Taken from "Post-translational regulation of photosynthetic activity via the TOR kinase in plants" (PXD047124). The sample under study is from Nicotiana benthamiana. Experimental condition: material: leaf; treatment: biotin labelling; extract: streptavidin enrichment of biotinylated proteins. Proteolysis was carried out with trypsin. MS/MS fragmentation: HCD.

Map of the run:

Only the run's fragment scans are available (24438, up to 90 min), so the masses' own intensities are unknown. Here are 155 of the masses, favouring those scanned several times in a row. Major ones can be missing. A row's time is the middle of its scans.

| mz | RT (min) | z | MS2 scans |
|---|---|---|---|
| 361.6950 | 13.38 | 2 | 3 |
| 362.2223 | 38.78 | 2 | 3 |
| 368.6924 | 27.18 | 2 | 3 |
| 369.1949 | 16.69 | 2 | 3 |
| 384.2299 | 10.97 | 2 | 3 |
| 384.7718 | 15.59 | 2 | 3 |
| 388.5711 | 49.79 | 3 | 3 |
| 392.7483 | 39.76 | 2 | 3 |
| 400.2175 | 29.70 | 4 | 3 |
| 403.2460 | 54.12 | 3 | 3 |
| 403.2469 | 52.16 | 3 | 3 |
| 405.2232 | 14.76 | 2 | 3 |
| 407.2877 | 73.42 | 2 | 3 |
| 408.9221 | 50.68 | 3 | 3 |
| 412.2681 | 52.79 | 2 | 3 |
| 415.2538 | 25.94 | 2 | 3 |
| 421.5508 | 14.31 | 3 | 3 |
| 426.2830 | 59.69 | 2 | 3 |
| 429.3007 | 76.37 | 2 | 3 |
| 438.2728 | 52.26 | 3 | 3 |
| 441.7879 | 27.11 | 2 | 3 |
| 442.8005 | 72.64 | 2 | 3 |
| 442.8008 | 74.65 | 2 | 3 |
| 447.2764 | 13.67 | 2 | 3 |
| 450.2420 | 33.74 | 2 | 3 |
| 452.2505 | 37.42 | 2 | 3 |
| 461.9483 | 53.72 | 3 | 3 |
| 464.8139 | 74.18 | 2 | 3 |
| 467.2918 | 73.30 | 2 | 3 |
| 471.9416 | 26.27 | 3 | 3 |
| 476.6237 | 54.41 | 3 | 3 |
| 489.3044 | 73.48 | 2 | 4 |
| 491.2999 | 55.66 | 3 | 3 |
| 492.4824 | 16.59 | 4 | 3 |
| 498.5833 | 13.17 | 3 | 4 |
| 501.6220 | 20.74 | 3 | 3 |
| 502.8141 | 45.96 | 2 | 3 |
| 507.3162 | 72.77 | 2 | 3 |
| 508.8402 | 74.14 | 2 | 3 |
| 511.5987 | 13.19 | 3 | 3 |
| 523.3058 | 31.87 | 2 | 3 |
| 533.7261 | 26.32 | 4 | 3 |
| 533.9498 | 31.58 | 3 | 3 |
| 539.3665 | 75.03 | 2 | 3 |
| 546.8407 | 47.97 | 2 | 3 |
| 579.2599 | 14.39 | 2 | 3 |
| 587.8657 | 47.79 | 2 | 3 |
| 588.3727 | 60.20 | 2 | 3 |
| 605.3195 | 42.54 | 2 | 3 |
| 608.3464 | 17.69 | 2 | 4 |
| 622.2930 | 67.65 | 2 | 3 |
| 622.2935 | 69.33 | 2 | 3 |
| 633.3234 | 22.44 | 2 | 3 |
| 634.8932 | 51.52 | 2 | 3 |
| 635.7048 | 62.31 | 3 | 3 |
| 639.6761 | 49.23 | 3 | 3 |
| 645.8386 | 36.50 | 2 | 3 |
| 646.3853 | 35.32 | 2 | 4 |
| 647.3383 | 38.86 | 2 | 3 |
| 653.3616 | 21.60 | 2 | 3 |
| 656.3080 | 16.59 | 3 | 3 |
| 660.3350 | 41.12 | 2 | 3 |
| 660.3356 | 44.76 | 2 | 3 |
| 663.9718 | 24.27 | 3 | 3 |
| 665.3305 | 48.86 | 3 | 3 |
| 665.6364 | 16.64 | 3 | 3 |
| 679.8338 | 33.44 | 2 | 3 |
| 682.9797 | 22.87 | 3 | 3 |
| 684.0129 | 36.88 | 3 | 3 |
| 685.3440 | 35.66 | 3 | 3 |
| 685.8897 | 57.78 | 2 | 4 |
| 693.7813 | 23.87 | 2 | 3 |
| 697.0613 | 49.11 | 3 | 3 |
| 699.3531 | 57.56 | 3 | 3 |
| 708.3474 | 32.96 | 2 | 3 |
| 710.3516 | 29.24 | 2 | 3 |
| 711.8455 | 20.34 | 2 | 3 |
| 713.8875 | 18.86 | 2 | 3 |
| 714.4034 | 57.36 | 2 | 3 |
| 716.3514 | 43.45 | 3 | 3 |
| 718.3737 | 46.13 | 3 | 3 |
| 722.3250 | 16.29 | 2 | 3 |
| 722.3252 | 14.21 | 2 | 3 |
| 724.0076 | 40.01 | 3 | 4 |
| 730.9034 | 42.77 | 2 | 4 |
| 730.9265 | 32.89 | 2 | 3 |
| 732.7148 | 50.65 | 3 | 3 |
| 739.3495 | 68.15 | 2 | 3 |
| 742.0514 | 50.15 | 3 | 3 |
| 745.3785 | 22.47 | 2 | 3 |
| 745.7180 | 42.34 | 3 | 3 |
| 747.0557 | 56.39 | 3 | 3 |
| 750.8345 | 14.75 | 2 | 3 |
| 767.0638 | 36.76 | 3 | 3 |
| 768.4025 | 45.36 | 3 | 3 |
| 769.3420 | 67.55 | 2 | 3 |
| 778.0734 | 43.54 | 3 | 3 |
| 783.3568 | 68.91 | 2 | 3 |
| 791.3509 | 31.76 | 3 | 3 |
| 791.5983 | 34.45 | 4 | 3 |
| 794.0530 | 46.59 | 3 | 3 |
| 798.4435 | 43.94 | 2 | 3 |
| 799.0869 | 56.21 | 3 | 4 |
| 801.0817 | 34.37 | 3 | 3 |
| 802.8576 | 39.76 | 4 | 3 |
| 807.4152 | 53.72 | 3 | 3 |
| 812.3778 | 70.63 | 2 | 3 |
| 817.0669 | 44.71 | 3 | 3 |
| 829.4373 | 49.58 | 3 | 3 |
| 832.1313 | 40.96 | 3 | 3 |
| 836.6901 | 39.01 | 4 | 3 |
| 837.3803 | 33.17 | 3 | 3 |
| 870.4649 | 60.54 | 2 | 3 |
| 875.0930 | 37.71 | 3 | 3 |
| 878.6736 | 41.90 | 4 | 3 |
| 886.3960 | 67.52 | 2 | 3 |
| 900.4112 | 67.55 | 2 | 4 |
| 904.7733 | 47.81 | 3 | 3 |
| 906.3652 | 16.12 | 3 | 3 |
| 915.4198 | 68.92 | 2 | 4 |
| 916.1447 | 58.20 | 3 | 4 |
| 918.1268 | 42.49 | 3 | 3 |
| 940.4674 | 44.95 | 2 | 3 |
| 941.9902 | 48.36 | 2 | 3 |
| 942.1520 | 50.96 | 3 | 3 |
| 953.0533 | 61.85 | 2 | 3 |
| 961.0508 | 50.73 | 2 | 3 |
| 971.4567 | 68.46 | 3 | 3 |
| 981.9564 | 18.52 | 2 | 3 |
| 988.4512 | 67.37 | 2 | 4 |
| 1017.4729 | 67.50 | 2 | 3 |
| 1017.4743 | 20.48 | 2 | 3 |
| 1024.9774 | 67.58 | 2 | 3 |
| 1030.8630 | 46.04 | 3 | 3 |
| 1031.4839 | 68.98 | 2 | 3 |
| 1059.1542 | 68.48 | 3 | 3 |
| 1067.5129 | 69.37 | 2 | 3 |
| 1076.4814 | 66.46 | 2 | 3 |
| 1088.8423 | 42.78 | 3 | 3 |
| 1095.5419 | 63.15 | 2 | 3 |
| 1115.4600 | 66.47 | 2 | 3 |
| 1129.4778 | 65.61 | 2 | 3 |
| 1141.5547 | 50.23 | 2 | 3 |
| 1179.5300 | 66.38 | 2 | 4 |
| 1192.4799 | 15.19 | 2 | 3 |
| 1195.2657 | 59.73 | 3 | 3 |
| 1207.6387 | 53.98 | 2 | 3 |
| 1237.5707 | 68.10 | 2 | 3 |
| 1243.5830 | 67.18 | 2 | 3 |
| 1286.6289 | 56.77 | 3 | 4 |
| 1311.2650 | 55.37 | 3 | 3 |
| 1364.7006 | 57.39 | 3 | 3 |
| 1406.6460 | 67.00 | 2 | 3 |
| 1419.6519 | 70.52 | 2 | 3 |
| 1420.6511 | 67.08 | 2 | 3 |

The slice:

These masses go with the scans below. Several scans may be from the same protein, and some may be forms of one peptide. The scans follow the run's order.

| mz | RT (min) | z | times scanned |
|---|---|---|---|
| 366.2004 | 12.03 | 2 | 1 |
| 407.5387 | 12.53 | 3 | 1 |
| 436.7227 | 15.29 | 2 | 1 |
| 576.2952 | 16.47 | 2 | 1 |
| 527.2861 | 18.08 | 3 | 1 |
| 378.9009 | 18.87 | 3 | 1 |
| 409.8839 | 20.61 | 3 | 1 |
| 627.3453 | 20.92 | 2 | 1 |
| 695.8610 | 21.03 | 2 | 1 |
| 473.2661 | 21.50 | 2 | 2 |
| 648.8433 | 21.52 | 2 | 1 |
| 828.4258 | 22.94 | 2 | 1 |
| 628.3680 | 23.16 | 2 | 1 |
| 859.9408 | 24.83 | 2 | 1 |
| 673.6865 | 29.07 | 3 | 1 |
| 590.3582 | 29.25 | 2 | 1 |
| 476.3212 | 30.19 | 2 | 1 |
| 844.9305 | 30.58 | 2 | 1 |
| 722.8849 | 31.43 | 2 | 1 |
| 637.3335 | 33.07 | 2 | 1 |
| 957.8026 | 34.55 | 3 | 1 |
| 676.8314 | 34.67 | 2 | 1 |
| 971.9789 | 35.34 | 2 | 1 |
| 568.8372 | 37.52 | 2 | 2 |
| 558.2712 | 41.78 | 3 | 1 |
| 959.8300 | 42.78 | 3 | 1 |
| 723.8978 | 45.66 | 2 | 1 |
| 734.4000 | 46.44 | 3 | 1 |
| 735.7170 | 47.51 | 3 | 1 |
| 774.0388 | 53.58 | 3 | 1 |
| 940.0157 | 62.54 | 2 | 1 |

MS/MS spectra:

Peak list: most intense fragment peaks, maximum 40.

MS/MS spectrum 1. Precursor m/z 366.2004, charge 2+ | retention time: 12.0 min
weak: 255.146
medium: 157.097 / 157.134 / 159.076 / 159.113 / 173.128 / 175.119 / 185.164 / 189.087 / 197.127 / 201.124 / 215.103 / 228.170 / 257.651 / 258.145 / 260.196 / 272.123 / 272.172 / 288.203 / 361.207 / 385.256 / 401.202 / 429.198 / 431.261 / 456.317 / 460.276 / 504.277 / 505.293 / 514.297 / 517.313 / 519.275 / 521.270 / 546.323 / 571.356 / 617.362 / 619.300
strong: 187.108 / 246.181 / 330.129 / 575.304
Assignment: GVDVDVK - 90%
From: Uncharacterized protein LOC104230935 (LOC104230935, A0A1U7WU73, Nicotiana sylvestris)
Annotation: 157.097: b2+ | 228.170: y2-H2O+ | 246.181: y2+ | 272.123: b3+ | 330.129: DVD internal | 361.207: y3+ | 429.198: VDVD internal | 460.276: y4+ | 575.304: y5+

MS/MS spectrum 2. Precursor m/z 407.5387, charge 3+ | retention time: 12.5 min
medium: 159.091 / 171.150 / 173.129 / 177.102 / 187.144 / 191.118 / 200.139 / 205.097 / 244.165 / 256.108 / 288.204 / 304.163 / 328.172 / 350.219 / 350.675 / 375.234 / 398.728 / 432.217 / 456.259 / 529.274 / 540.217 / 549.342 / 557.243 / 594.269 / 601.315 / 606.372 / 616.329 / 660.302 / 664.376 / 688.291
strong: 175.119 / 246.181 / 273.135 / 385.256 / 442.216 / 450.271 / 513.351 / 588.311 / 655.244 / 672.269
Assignment: RGNNDDVGFVK - 99%
From: Protein DETOXIFICATION 33-like (LOC107776656, A0A1S3YJC4, Nicotiana tabacum)
Annotation: 246.181: y2+ | 304.163: VGF internal | 328.172: b3+ | 442.216: b4+ | 450.271: y4+ | 540.217: b5-NH3+ | 549.342: y5+ | 557.243: b5+ | 655.244: b6-NH3+ | 672.269: b6+

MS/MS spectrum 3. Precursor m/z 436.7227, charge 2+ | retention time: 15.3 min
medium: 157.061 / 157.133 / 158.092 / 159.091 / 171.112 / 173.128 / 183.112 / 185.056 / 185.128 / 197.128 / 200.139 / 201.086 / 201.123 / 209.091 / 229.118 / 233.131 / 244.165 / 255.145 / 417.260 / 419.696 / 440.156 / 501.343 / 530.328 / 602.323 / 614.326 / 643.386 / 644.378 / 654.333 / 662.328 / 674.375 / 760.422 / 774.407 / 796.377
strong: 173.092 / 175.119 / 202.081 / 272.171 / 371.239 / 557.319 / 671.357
Assignment: SNNWVPR - 99%
From: Eukaryotic translation initiation factor-like (LOC107771688, A0A1S3Y3A2, Nicotiana tabacum)
Annotation: 158.092: y1-NH3+ | 159.091: imm(W) | 175.119: y1+ | 185.056: b2-NH3+ | 197.128: VP internal | 202.081: b2+ | 255.145: y2-NH3+ | 272.171: y2+ | 371.239: y3+ | 557.319: y4+ | 654.333: y5-NH3+ | 671.357: y5+

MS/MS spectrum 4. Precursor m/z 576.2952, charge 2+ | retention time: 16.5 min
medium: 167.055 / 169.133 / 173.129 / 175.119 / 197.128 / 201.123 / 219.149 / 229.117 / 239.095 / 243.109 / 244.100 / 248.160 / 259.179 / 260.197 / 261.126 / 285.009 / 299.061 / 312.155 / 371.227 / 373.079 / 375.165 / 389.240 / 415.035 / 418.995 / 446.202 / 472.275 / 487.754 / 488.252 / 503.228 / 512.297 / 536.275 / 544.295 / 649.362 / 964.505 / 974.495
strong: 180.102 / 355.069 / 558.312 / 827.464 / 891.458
Assignment: LM(+15.99)NQIM(+15.99)ELK - 99%
From: Charged multivesicular body protein 1-like (LOC104227518, A0A1U7WHF9, Nicotiana sylvestris)
Annotation: 197.128: b2-CH4SO+ | 260.197: y2+ | 261.126: b2+ | 371.227: y3-H2O+ | 375.165: b3+ | 389.240: y3+ | 472.275: y4-CH4SO+ | 503.228: b4+ | 536.275: y4+ | 544.295: p-CH4SO++ | 649.362: y5+ | 827.464: y7-CH4SO+ | 891.458: y7+ | 974.495: y8-CH4SO+

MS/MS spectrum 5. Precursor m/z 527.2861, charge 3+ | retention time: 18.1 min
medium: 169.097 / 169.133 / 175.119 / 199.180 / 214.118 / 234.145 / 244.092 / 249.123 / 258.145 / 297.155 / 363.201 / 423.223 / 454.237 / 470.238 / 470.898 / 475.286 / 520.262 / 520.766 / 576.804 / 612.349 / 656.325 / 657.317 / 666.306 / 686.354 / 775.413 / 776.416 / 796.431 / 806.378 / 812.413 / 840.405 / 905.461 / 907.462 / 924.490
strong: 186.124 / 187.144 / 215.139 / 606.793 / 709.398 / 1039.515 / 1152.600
Assignment: unknown

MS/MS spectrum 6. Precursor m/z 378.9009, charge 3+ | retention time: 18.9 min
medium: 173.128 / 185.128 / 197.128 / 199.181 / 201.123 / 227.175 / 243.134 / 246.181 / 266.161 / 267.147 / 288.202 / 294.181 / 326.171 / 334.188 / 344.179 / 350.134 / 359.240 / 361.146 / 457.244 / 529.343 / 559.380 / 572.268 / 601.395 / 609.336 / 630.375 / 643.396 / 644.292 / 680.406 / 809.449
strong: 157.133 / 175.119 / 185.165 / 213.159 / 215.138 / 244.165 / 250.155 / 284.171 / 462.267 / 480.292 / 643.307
Assignment: VLLETVPVHK - 99%
From: Lon protease homolog 2, peroxisomal (LOC104217140, A0A1U7VC41, Nicotiana sylvestris)
Annotation: 185.165: a2+ | 213.159: b2+ | 266.161: y2-H2O+ | 267.147: y2-NH3+ | 284.171: y2+ | 326.171: LET-H2O internal | 334.188: PVH internal | 344.179: LET internal | 480.292: y4+ | 680.406: y6+ | 809.449: y7+

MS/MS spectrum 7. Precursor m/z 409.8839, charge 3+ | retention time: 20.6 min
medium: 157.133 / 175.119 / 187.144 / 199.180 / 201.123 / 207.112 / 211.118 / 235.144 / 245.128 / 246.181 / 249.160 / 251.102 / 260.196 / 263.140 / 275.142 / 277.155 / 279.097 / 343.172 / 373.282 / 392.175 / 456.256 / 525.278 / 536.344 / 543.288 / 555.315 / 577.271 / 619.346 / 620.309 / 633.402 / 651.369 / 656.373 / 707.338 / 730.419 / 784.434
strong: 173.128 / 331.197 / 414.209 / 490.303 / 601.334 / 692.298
Assignment: ARADYDYLIK - 99%
From: Ras-related protein RABE1c-like (LOC104213704, A0A1U7VI67, Nicotiana sylvestris)
Annotation: 187.144: y3++ | 211.118: b2-NH3+ | 260.196: y2+ | 343.172: RAD internal | 373.282: y3+ | 414.209: b4+ | 536.344: y4+ | 577.271: b5+ | 651.369: y5+ | 692.298: b6+

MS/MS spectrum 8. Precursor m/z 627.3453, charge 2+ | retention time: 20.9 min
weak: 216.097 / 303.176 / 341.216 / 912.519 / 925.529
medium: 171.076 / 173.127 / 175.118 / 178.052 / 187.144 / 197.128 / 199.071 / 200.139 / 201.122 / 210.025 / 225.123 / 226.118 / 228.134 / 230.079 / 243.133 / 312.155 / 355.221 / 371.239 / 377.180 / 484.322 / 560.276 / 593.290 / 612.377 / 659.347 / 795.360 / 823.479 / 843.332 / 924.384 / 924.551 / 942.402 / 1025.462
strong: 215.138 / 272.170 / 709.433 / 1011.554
Assignment: ELSTNPQLVPR - 99%
From: a variant or close relative of Eukaryotic translation initiation factor-like (LOC107771688, A0A1S3Y3A2, Nicotiana tabacum)
Annotation: 173.127: LS-CO internal | 175.118: y1+ | 197.128: VP internal | 201.122: LS internal | 215.138: a2+ | 216.097: TN internal | 225.123: b2-H2O+ | 226.118: PQ internal | 243.133: b2+ | 272.170: y2+ | 312.155: b3-H2O+ | 341.216: QLV internal | 355.221: y6++ | 371.239: y3+ | 484.322: y4+ | 612.377: y5+ | 709.433: y6+ | 823.479: y7+ | 1011.554: y9+

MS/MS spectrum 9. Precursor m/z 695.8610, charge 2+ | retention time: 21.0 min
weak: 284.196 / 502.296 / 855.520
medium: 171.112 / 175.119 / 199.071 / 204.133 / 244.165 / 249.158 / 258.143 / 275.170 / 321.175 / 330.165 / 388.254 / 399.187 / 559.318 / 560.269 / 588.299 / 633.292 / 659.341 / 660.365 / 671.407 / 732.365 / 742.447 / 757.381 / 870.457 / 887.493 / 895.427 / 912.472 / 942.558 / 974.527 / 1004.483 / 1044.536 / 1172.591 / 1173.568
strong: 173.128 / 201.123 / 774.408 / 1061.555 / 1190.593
Assignment: SLESSLNTGNLQK - 99%
From: Charged multivesicular body protein 1-like (LOC104227518, A0A1U7WHF9, Nicotiana sylvestris)
Annotation: 173.128: a2+ | 201.123: b2+ | 258.143: y2-NH3+ | 275.170: y2+ | 330.165: b3+ | 388.254: y3+ | 399.187: b4-H2O+ | 502.296: y4+ | 559.318: y5+ | 660.365: y6+ | 757.381: y7-NH3+ | 774.408: y7+ | 870.457: y8-NH3+ | 887.493: y8+ | 974.527: y9+ | 1044.536: y10-NH3+ | 1061.555: y10+ | 1172.591: y11-H2O+ | 1173.568: y11-NH3+ | 1190.593: y11+

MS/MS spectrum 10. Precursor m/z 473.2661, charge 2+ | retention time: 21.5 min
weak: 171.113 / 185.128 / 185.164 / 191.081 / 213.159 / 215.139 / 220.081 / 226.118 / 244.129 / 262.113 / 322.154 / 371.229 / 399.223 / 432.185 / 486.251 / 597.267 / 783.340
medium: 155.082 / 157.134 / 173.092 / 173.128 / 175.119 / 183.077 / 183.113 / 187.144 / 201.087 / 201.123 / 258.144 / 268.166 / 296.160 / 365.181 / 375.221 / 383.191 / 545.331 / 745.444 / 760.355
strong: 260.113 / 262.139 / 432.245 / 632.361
Assignment: EAISIGLDK - 99%
From: Eukaryotic translation initiation factor-like (LOC107771688, A0A1S3Y3A2, Nicotiana tabacum)
Annotation: 157.134: AI-CO internal | 171.113: IG internal | 173.092: a2+ | 173.128: IS-CO internal | 183.077: b2-H2O+ | 183.113: IS-H2O internal | 185.128: AI internal | 201.087: b2+ | 201.123: IS internal | 244.129: y2-H2O+ | 258.144: SIG internal | 262.139: y2+ | 296.160: b3-H2O+ | 371.229: ISIG internal | 375.221: y3+ | 383.191: b4-H2O+ | 399.223: IGLD internal | 432.245: y4+ | 545.331: y5+ | 632.361: y6+ | 745.444: y7+

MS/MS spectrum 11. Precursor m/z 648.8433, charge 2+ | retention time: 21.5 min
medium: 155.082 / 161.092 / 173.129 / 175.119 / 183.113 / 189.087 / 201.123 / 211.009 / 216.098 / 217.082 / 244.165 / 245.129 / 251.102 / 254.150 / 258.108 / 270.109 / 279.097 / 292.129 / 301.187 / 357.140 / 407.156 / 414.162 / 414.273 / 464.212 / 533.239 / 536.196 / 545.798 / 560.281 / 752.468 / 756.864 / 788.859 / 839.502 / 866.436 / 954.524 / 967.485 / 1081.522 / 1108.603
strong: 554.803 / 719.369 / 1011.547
Assignment: STPGDSPLQLGPK - 99%
From: a variant or close relative of 2-methyl-6-phytyl-1,4-hydroquinone methyltransferase, chloroplastic-like (LOC104210164, A0A1U7UX01, Nicotiana sylvestris)
Annotation: 155.082: PG internal | 161.092: a2+ | 189.087: b2+ | 244.165: y2+ | 270.109: PGD internal | 301.187: y3+ | 357.140: PGDS internal | 414.273: y4+ | 545.798: y11-H2O++ | 554.803: y11++ | 752.468: y7+ | 839.502: y8+ | 954.524: y9+ | 1011.547: y10+ | 1108.603: y11+
Probable second peptide in the scan: DTNTFASASLDR, charge 2, m/z 649.31; its peaks: 175.119: y1+ | 217.082: b2+ | 719.369: y7+ | 866.436: y8+ | 967.485: y9+ | 1081.522: y10+

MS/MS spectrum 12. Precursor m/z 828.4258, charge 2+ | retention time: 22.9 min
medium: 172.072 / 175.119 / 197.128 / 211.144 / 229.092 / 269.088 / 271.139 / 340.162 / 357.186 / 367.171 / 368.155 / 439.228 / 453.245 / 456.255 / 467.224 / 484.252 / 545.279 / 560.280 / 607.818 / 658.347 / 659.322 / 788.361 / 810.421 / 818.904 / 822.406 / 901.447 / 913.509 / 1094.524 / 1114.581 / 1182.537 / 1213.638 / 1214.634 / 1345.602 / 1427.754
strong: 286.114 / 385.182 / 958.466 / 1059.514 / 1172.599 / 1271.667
Assignment: NGGGVVITGIENGGNAAR - 99%
From: Uncharacterized protein LOC104230935 (LOC104230935, A0A1U7WU73, Nicotiana sylvestris)
Annotation: 172.072: b2+ | 175.119: y1+ | 229.092: b3+ | 269.088: b4-NH3+ | 271.139: GGGV internal | 286.114: b4+ | 357.186: a5+ | 367.171: b5-H2O+ | 368.155: b5-NH3+ | 385.182: b5+ | 456.255: a6+ | 467.224: b6-NH3+ | 484.252: b6+ | 545.279: y6+ | 659.322: y7+ | 788.361: y8+ | 901.447: y9+ | 958.466: y10+ | 1059.514: y11+ | 1172.599: y12+ | 1271.667: y13+ | 1427.754: y15+

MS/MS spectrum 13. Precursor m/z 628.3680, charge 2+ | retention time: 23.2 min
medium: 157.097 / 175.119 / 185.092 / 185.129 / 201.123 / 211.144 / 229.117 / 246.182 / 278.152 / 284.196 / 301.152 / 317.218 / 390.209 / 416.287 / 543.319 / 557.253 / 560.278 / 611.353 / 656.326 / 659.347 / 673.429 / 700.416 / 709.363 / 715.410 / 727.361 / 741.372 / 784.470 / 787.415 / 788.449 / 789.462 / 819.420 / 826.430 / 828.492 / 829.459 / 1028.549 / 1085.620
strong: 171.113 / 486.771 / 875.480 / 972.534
Assignment: AVLPSDGTVVAVK - 99%
From: Receptor like protein kinase S.2 (LOC104247459, A0A1U7YRC9, Nicotiana sylvestris)
Annotation: 157.097: PS-CO internal | 171.113: b2+ | 185.092: PS internal | 201.123: TV internal | 211.144: LP internal | 246.182: y2+ | 284.196: b3+ | 317.218: y3+ | 416.287: y4+ | 486.771: y10++ | 543.319: y11++ | 557.253: PSDGTV internal | 673.429: y7+ | 741.372: b8+ | 788.449: y8+ | 875.480: y9+ | 972.534: y10+ | 1085.620: y11+

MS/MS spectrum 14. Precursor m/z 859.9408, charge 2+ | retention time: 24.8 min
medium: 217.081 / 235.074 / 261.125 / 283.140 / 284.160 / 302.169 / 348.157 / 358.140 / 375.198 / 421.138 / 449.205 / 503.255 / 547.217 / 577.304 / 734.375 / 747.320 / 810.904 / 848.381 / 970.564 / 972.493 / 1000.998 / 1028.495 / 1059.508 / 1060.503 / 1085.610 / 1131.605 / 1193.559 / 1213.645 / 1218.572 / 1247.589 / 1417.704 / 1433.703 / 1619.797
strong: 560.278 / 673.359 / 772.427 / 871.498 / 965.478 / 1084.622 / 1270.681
Assignment: TSIM(+15.99)GENVVVIGGAGGNK - 99%
From: Beta-amyrin 28-oxidase-like (LOC104212446, A0A1U7V4W8, Nicotiana sylvestris)
Annotation: 261.125: IM(+15.99) internal | 284.160: b3-H2O+ | 302.169: b3+ | 348.157: SIM(+15.99) internal | 375.198: y4+ | 449.205: b4+ | 503.255: y6+ | 560.278: y7+ | 673.359: y8+ | 772.427: y9+ | 848.381: b8+ | 871.498: y10+ | 970.564: y11+ | 1028.495: b10-H2O+ | 1213.645: y13+ | 1270.681: y14+ | 1417.704: y15+

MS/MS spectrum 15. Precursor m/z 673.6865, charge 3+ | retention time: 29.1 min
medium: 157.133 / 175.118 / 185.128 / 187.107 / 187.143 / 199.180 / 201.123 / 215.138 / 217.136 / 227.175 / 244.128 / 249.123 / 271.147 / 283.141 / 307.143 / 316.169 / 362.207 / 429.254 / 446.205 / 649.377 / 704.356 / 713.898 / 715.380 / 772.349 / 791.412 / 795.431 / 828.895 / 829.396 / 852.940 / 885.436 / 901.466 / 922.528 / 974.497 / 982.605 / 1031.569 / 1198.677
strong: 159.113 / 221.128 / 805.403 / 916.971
Assignment: SVGADYEVTDGERLPLAVK - 99%
From: a variant or close relative of Coatomer subunit beta'-1 (LOC107788062, A0AC58SQQ8, Nicotiana tabacum)
Annotation: 159.113: y3++ | 187.107: b2+ | 244.128: b3+ | 649.377: y12++ | 713.898: y13++ | 795.431: y14++ | 852.940: y15++ | 916.971: y17++ | 982.605: y9+ | 1198.677: y11+

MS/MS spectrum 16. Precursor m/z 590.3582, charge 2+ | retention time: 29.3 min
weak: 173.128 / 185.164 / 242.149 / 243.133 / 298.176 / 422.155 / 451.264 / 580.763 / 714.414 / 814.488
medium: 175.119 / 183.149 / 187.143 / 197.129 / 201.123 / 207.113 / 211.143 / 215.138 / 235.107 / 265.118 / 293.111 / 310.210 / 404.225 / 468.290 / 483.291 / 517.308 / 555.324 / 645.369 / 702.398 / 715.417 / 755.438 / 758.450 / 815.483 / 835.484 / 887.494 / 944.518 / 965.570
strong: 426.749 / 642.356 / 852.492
Assignment: LTLPISSPPVR - 99%
From: LOW QUALITY PROTEIN: UDP-glycosyltransferase 74F2-like (LOC104216726, A0A1U7VAT8, Nicotiana sylvestris)
Annotation: 173.128: IS-CO internal | 175.119: y1+ | 183.149: LP-CO internal | 187.143: a2+ | 197.129: b2-H2O+ | 201.123: IS internal | 211.143: LP internal | 215.138: b2+ | 298.176: PIS internal | 310.210: b3-H2O+ | 426.749: y8++ | 451.264: y4-NH3+ | 468.290: y4+ | 483.291: y9++ | 555.324: y5+ | 642.356: y6+ | 755.438: y7+ | 852.492: y8+ | 965.570: y9+

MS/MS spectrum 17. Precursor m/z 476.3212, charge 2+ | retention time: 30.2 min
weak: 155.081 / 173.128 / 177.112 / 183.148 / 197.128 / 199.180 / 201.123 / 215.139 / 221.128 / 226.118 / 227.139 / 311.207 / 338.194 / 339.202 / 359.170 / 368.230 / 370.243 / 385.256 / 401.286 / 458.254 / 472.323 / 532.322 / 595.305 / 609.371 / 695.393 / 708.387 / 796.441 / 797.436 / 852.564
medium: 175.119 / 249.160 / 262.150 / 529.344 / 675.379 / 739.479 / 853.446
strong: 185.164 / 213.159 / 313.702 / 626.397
Assignment: VLLPGAIIR - 99%
From: Lon protease homolog 2, peroxisomal (LOC104217140, A0A1U7VC41, Nicotiana sylvestris)
Annotation: 155.081: PG internal | 175.119: y1+ | 185.164: a2+ | 213.159: b2+ | 226.118: PGA internal | 313.702: y6++ | 339.202: LPGA internal | 370.243: y7++ | 401.286: y3+ | 472.323: y4+ | 529.344: y5+ | 609.371: y6-NH3+ | 626.397: y6+ | 739.479: y7+ | 852.564: y8+

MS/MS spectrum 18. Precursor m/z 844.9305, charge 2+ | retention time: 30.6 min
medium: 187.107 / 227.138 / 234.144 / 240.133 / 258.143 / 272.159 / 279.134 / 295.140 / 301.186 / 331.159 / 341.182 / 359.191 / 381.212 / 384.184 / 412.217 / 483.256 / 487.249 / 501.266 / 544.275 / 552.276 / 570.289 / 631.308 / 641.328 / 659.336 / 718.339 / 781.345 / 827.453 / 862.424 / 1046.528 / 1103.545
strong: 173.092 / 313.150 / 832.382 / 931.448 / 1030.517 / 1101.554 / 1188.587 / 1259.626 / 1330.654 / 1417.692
Assignment: TAVSAASAVVNSSYFSK - 99%
From: Protein vip1 (LOC104212020, A0A1U7VB32, Nicotiana sylvestris)
Annotation: 173.092: b2+ | 187.107: VS internal | 234.144: y2+ | 240.133: AVS-H2O internal | 258.143: AVS internal | 272.159: b3+ | 341.182: b4-H2O+ | 359.191: b4+ | 381.212: y3+ | 412.217: b5-H2O+ | 483.256: b6-H2O+ | 501.266: b6+ | 544.275: y4+ | 570.289: b7-H2O+ | 631.308: y5+ | 641.328: b8-H2O+ | 659.336: b8+ | 718.339: y6+ | 832.382: y7+ | 931.448: y8+ | 1030.517: y9+ | 1101.554: y10+ | 1188.587: y11+ | 1259.626: y12+ | 1330.654: y13+ | 1417.692: y14+

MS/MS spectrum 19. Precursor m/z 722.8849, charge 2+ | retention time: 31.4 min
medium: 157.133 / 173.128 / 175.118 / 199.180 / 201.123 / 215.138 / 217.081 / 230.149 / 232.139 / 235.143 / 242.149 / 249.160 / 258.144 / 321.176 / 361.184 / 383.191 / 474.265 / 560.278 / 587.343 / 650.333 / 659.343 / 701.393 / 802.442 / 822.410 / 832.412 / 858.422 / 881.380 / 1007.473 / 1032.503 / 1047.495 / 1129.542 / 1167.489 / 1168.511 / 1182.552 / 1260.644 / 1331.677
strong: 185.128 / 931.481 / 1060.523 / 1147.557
Assignment: LAISEETNLLEGR - 99%
From: Lon protease homolog 2, peroxisomal (LOC104217140, A0A1U7VC41, Nicotiana sylvestris)
Annotation: 157.133: a2+ | 173.128: IS-CO internal | 175.118: y1+ | 185.128: b2+ | 201.123: IS internal | 217.081: SE internal | 232.139: y2+ | 361.184: y3+ | 474.265: y4+ | 701.393: y6+ | 802.442: y7+ | 858.422: b8+ | 931.481: y8+ | 1060.523: y9+ | 1129.542: y10-H2O+ | 1147.557: y10+ | 1260.644: y11+ | 1331.677: y12+

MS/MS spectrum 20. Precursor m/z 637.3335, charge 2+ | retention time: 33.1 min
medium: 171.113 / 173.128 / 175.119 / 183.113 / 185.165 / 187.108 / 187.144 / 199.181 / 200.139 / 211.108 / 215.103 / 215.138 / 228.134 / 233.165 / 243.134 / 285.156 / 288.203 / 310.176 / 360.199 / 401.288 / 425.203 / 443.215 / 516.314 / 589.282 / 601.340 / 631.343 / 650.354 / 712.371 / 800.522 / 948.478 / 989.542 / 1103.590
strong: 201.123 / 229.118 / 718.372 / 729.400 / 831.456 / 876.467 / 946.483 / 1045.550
Assignment: EVVDISDDILR - 99%
From: Eukaryotic translation initiation factor-like (LOC107771688, A0A1S3Y3A2, Nicotiana tabacum)
Annotation: 175.119: y1+ | 187.108: VD-CO internal | 201.123: a2+ | 211.108: b2-H2O+ | 215.103: VD internal | 229.118: b2+ | 288.203: y2+ | 310.176: b3-H2O+ | 401.288: y3+ | 425.203: b4-H2O+ | 443.215: b4+ | 516.314: y4+ | 631.343: y5+ | 718.372: y6+ | 831.456: y7+ | 946.483: y8+ | 1045.550: y9+

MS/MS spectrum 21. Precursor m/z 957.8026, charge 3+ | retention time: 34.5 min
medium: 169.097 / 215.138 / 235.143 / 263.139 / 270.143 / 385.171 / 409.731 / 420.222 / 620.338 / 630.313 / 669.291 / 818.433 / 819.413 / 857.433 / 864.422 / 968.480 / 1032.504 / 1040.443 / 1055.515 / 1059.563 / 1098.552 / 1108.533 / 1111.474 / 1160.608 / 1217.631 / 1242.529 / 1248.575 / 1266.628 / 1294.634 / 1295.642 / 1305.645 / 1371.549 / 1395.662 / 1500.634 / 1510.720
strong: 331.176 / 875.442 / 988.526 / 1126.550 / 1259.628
Assignment: YVLTGRYDSAPATDGSGTALGWT(+27.99)VAWK - 80%; else other - 20%
From: Streptavidin (P22629, Streptomyces avidinii), a common contaminant, if the peptide is right
Annotation: 169.097: AP internal | 215.138: LT internal | 235.143: a2+ | 263.139: b2+ | 270.143: PAT internal | 385.171: PATD internal | 857.433: y7-H2O+ | 864.422: y17-H2O++ | 875.442: y7+ | 968.480: b8+ | 988.526: y8+ | 1055.515: b9+ | 1059.563: y9+ | 1098.552: a10+ | 1108.533: b10-H2O+ | 1126.550: b10+ | 1160.608: y10+ | 1217.631: y11+ | 1248.575: y24++ | 1294.634: b12+ | 1295.642: b12+ iso1 | 1510.720: b14+

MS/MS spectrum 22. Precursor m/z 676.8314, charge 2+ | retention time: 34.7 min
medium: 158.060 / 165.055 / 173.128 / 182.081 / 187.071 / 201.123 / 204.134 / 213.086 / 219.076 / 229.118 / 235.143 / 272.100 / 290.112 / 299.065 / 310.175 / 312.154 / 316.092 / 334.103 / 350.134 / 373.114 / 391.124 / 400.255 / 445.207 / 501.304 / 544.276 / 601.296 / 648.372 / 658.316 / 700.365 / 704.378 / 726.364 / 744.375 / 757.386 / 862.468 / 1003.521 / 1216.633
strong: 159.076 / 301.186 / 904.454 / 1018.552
Assignment: ADYVFVNSFYK - 99%
From: LOW QUALITY PROTEIN: UDP-glycosyltransferase 74F2-like (LOC104216726, A0A1U7VAT8, Nicotiana sylvestris)
Annotation: 159.076: a2+ | 187.071: b2+ | 310.175: y2+ | 350.134: b3+ | 544.276: y4+ | 658.316: y5+ | 757.386: y6+ | 904.454: y7+ | 1003.521: y8+

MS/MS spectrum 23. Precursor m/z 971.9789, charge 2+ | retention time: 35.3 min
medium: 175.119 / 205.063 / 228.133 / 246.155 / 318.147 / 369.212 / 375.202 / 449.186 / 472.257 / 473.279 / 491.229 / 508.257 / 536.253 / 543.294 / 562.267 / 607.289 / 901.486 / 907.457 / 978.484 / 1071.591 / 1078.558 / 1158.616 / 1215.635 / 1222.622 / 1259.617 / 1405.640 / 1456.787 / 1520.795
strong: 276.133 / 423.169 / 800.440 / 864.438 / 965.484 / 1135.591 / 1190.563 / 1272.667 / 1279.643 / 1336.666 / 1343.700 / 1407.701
Assignment: AFGM(+15.99)LAGGSGITPM(+15.99)FQVAR - 99%
From: NADH-cytochrome b5 reductase (LOC104244119, A0A1U7Y3N0, Nicotiana sylvestris)
Annotation: 175.119: y1+ | 205.063: GM(+15.99) internal | 228.133: QV internal | 246.155: y2+ | 276.133: b3+ | 318.147: GM(+15.99)L internal | 369.212: GITP internal | 375.202: FQV internal | 423.169: b4+ | 472.257: b5-CH4SO+ | 473.279: y4+ | 508.257: a5+ | 536.253: b5+ | 543.294: b6-CH4SO+ | 607.289: b6+ | 800.440: y7-CH4SO+ | 864.438: y7+ | 901.486: y8-CH4SO+ | 965.484: y8+ | 1071.591: y10-CH4SO+ | 1135.591: y10+ | 1222.622: y11+ | 1272.667: y13-CH4SO+ | 1279.643: y12+ | 1336.666: y13+ | 1343.700: y14-CH4SO+ | 1407.701: y14+ | 1456.787: y15-CH4SO+ | 1520.795: y15+

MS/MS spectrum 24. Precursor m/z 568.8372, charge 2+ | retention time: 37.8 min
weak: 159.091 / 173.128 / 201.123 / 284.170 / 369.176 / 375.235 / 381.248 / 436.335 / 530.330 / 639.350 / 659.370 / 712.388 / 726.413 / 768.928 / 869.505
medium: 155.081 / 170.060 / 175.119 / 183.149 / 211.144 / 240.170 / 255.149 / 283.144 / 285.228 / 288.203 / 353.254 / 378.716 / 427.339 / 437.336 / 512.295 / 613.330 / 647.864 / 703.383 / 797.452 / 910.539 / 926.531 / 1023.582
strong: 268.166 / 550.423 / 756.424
Assignment: IPGLPELELR - 99%
From: LOW QUALITY PROTEIN: UDP-glycosyltransferase 74F2-like (LOC104216726, A0A1U7VAT8, Nicotiana sylvestris)
Annotation: 155.081: PG internal | 175.119: y1+ | 183.149: a2+ | 211.144: b2+ | 240.170: a3+ | 268.166: b3+ | 288.203: y2+ | 353.254: a4+ | 378.716: y6++ | 381.248: b4+ | 512.295: y9++ | 530.330: y4+ | 659.370: y5+ | 756.424: y6+ | 869.505: y7+ | 926.531: y8+ | 1023.582: y9+

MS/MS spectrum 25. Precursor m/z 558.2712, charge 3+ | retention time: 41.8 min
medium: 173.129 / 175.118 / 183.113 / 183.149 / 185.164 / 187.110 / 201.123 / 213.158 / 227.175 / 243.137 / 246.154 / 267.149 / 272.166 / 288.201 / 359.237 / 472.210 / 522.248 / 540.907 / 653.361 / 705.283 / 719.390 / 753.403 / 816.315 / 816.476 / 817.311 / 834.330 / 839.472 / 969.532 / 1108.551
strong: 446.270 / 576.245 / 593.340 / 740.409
Assignment: TNM(+15.99)NVEEVFFSIAR - 99%
From: Ras-related protein RABE1c-like (LOC104213704, A0A1U7VI67, Nicotiana sylvestris)
Annotation: 173.129: SI-CO internal | 175.118: y1+ | 183.113: SI-H2O internal | 201.123: SI internal | 246.154: y2+ | 359.237: y3+ | 446.270: y4+ | 576.245: b5+ | 593.340: y5+ | 705.283: b6+ | 740.409: y6+ | 816.315: b7-H2O+ | 817.311: b7-NH3+ | 834.330: b7+ | 839.472: y7+

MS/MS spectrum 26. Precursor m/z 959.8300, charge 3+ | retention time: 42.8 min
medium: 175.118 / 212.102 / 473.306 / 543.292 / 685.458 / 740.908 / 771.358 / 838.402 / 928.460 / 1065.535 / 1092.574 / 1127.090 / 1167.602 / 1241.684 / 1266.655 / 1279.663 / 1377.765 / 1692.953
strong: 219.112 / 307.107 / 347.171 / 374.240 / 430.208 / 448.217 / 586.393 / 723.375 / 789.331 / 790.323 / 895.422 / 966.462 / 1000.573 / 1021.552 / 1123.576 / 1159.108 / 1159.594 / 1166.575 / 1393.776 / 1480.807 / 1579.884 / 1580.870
Assignment: FAQTLAGM(+15.99)GYELVSGGTENHLVLVNLK - 75%; else other - 25%
Annotation: 219.112: b2+ | 347.171: b3+ | 374.240: y3+ | 430.208: b4-H2O+ | 448.217: b4+ | 473.306: y4+ | 543.292: b5-H2O+ | 586.393: y5+ | 685.458: y6+ | 740.908: y14++ | 1021.552: y19++ | 1123.576: y21++ | 1393.776: y13+ | 1480.807: y14+ | 1579.884: y15+ | 1692.953: y16+

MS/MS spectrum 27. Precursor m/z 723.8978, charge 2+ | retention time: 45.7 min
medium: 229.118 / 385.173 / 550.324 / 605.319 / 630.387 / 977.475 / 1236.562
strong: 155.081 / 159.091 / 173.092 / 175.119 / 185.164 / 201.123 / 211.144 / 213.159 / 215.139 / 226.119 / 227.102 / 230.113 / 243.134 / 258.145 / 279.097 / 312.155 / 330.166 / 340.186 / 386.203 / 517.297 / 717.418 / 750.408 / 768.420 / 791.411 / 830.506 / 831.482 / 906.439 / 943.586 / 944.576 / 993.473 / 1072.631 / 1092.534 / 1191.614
Assignment: ATAMELISILEQK - 99%
From: Lon protease homolog 2, peroxisomal (LOC104217140, A0A1U7VC41, Nicotiana sylvestris)
Annotation: 155.081: b2-H2O+ | 173.092: b2+ | 226.119: b3-H2O+ | 258.145: y2-NH3+ | 386.203: y3-H2O+ | 517.297: y4+ | 630.387: y5+ | 717.418: y6+ | 830.506: y7+ | 943.586: y8+ | 1072.631: y9+
Probable second peptide in the scan: IESVPELPLVVSDSVESIEK, charge 3, m/z 723.73; its peaks: 243.134: b2+ | 330.166: b3+ | 605.319: y5+ | 768.420: b7+ | 993.473: y9+ | 1191.614: y11+

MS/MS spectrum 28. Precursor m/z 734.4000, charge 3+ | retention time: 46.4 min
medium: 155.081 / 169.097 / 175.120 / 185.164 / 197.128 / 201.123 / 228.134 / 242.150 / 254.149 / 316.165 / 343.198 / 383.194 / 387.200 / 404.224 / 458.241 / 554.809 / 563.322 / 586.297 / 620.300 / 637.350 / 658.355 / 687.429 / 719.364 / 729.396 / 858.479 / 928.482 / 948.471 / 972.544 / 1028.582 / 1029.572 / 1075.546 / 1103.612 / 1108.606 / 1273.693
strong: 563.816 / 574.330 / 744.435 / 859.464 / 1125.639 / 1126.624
Assignment: not identified
A peptide near this m/z would explain some peaks: AAVTPAFAAQFPGLNGLGLSAAR, charge 3, m/z 734.07; its peaks: 175.120: y1+ | 242.150: b3+ | 343.198: b4+ | 404.224: y4+ | 574.330: y6+ | 658.355: b7+ | 729.396: b8+ | 744.435: y8+ | 858.479: y9+ | 928.482: b10+ | 1028.582: y11+ | 1125.639: y12+

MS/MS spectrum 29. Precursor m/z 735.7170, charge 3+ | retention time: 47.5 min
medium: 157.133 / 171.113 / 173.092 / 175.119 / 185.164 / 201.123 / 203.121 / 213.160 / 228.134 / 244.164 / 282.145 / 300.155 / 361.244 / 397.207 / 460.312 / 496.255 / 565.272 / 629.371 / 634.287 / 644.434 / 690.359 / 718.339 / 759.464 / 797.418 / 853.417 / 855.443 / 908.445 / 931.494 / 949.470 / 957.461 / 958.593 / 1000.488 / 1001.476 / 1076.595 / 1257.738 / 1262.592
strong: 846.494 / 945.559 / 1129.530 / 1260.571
Assignment: TASVHPPYFEMVSDAIVTLK - 75%; else other - 25%
Annotation: 173.092: b2+ | 185.164: IV-CO internal | 201.123: VT internal | 213.160: IV internal | 300.155: DAI internal | 361.244: y3+ | 460.312: y4+ | 496.255: b5+ | 565.272: b10++ | 634.287: PPYFE internal | 644.434: y6+ | 690.359: b7+ | 759.464: y7+ | 846.494: y8+ | 853.417: b8+ | 855.443: y15++ | 945.559: y9+ | 1000.488: b9+ | 1076.595: y10+ | 1129.530: b10+ | 1260.571: b11+

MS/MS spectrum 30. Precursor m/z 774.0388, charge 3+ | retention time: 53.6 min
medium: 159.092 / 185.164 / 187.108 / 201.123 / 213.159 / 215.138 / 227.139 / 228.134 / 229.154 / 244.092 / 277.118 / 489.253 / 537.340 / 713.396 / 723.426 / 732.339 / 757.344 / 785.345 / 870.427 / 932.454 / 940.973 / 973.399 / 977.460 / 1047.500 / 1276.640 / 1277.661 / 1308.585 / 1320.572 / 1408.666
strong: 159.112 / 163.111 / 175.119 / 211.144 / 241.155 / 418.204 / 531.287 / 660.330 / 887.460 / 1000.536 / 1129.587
Assignment: SVDEQGVEEAFELLNEINER - 99%
From: Coatomer subunit beta'-1 (LOC107788062, A0AC58SQQ8, Nicotiana tabacum)
Annotation: 159.112: a2+ | 175.119: y1+ | 187.108: b2+ | 228.134: LN internal | 244.092: NE internal | 277.118: FE internal | 418.204: y3+ | 531.287: y4+ | 660.330: y5+ | 757.344: y6-NH3+ | 870.427: y7-NH3+ | 887.460: y7+ | 973.399: b9+ | 1000.536: y8+ | 1129.587: y9+ | 1276.640: y10+ | 1320.572: b12+

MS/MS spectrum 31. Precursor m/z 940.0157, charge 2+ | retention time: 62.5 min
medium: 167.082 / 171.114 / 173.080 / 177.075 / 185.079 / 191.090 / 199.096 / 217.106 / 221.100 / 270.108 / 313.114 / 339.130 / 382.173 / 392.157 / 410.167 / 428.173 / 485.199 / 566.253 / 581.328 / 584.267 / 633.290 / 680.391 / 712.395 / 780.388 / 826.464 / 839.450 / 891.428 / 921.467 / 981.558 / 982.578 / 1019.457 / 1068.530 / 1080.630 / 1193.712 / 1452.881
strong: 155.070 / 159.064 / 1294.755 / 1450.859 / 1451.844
Assignment: DGPSAGVTLVTSLVSLFSK with an M+1 precursor - 99%
From: Lon protease homolog 2, peroxisomal (LOC104217140, A0A1U7VC41, Nicotiana sylvestris)
Annotation: 270.108: b3+ | 339.130: b4-H2O+ | 410.167: b5-H2O+ | 428.173: b5+ | 485.199: b6+ | 566.253: b7-H2O+ | 581.328: y5+ | 584.267: b7+ | 680.391: y6+ | 780.388: b9-H2O+ | 981.558: y9+ | 1080.630: y10+ | 1193.712: y11+ | 1294.755: y12+ | 1450.859: y14+

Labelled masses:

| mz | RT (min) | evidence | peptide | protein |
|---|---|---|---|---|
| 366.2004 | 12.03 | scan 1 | GVDVDVK | Uncharacterized protein LOC104230935 (A0A1U7WU73) |
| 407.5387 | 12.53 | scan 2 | RGNNDDVGFVK | Protein DETOXIFICATION 33-like (A0A1S3YJC4) |
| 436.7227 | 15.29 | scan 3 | SNNWVPR | Eukaryotic translation initiation factor-like (A0A1S3Y3A2) |
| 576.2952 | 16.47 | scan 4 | LM(+15.99)NQIM(+15.99)ELK | Charged multivesicular body protein 1-like (A0A1U7WHF9) |
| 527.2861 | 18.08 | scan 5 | not assigned | - |
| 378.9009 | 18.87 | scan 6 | VLLETVPVHK | Lon protease homolog 2, peroxisomal (A0A1U7VC41) |
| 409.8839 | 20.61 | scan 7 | ARADYDYLIK | Ras-related protein RABE1c-like (A0A1U7VI67) |
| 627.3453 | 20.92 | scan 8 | ELSTNPQLVPR | a variant or close relative of Eukaryotic translation initiation factor-like (A0A1S3Y3A2) |
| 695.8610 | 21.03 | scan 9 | SLESSLNTGNLQK | Charged multivesicular body protein 1-like (A0A1U7WHF9) |
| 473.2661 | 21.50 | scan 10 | EAISIGLDK | Eukaryotic translation initiation factor-like (A0A1S3Y3A2) |
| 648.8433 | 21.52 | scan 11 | STPGDSPLQLGPK | a variant or close relative of 2-methyl-6-phytyl-1,4-hydroquinone methyltransferase, chloroplastic-like (A0A1U7UX01) |
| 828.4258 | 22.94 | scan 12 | NGGGVVITGIENGGNAAR | Uncharacterized protein LOC104230935 (A0A1U7WU73) |
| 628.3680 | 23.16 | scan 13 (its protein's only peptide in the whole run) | AVLPSDGTVVAVK | Receptor like protein kinase S.2 (A0A1U7YRC9) (rests on one peptide) |
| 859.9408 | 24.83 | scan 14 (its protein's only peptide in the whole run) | TSIM(+15.99)GENVVVIGGAGGNK | Beta-amyrin 28-oxidase-like (A0A1U7V4W8) (rests on one peptide) |
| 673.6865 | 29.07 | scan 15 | SVGADYEVTDGERLPLAVK | a variant or close relative of Coatomer subunit beta'-1 (A0AC58SQQ8) |
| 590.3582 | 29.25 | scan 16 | LTLPISSPPVR | LOW QUALITY PROTEIN: UDP-glycosyltransferase 74F2-like (A0A1U7VAT8) |
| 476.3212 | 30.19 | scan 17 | VLLPGAIIR | Lon protease homolog 2, peroxisomal (A0A1U7VC41) |
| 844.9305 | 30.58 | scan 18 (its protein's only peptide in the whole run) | TAVSAASAVVNSSYFSK | Protein vip1 (A0A1U7VB32) (rests on one peptide) |
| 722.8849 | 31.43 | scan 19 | LAISEETNLLEGR | Lon protease homolog 2, peroxisomal (A0A1U7VC41) |
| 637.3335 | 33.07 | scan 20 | EVVDISDDILR | Eukaryotic translation initiation factor-like (A0A1S3Y3A2) |
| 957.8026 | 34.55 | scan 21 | YVLTGRYDSAPATDGSGTALGWT(+27.99)VAWK (uncertain) | Streptavidin (P22629) of Streptomyces avidinii, a contaminant, if the peptide is right |
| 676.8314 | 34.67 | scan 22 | ADYVFVNSFYK | LOW QUALITY PROTEIN: UDP-glycosyltransferase 74F2-like (A0A1U7VAT8) |
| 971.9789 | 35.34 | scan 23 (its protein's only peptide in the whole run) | AFGM(+15.99)LAGGSGITPM(+15.99)FQVAR | NADH-cytochrome b5 reductase (A0A1U7Y3N0) (rests on one peptide) |
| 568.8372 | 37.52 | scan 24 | IPGLPELELR | LOW QUALITY PROTEIN: UDP-glycosyltransferase 74F2-like (A0A1U7VAT8) |
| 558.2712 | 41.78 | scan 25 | TNM(+15.99)NVEEVFFSIAR | Ras-related protein RABE1c-like (A0A1U7VI67) |
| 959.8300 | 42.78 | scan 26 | FAQTLAGM(+15.99)GYELVSGGTENHLVLVNLK (uncertain) | - |
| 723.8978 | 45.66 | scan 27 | ATAMELISILEQK | Lon protease homolog 2, peroxisomal (A0A1U7VC41) |
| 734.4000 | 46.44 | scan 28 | not assigned | - |
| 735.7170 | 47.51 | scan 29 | TASVHPPYFEMVSDAIVTLK (uncertain) | - |
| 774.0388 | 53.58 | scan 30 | SVDEQGVEEAFELLNEINER | Coatomer subunit beta'-1 (A0AC58SQQ8) |
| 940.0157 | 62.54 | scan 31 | DGPSAGVTLVTSLVSLFSK with an M+1 precursor | Lon protease homolog 2, peroxisomal (A0A1U7VC41) |

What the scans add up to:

- Scans 1 and 12: 2 peptides of Uncharacterized protein LOC104230935 (LOC104230935, A0A1U7WU73, Nicotiana sylvestris). These scans cover residues 110-127 and 174-180 of its 279 residues.
- Scans 3, 8, 10 and 20: 4 peptides of Eukaryotic translation initiation factor-like (LOC107771688, A0A1S3Y3A2, Nicotiana tabacum) or of its close relatives.
- Scans 4 and 9: 2 peptides of Charged multivesicular body protein 1-like (LOC104227518, A0A1U7WHF9, Nicotiana sylvestris). These scans cover residues 7-15 and 101-113 of its 203 residues.
- Scans 6, 17, 19, 27 and 31: 5 peptides of Lon protease homolog 2, peroxisomal (LOC104217140, A0A1U7VC41, Nicotiana sylvestris). These scans cover residues 20-28, 186-198, 207-216, 755-767 and 781-799 of its 888 residues.
- Scans 7 and 25: 2 peptides of Ras-related protein RABE1c-like (LOC104213704, A0A1U7VI67, Nicotiana sylvestris). These scans cover residues 8-17 and 162-175 of its 216 residues.
- Scans 15 and 30: 2 peptides of Coatomer subunit beta'-1 (LOC107788062, A0AC58SQQ8, Nicotiana tabacum) or of its close relatives.
- Scans 16, 22 and 24: 3 peptides of LOW QUALITY PROTEIN: UDP-glycosyltransferase 74F2-like (LOC104216726, A0A1U7VAT8, Nicotiana sylvestris). These scans cover residues 154-174 and 203-213 of its 241 residues.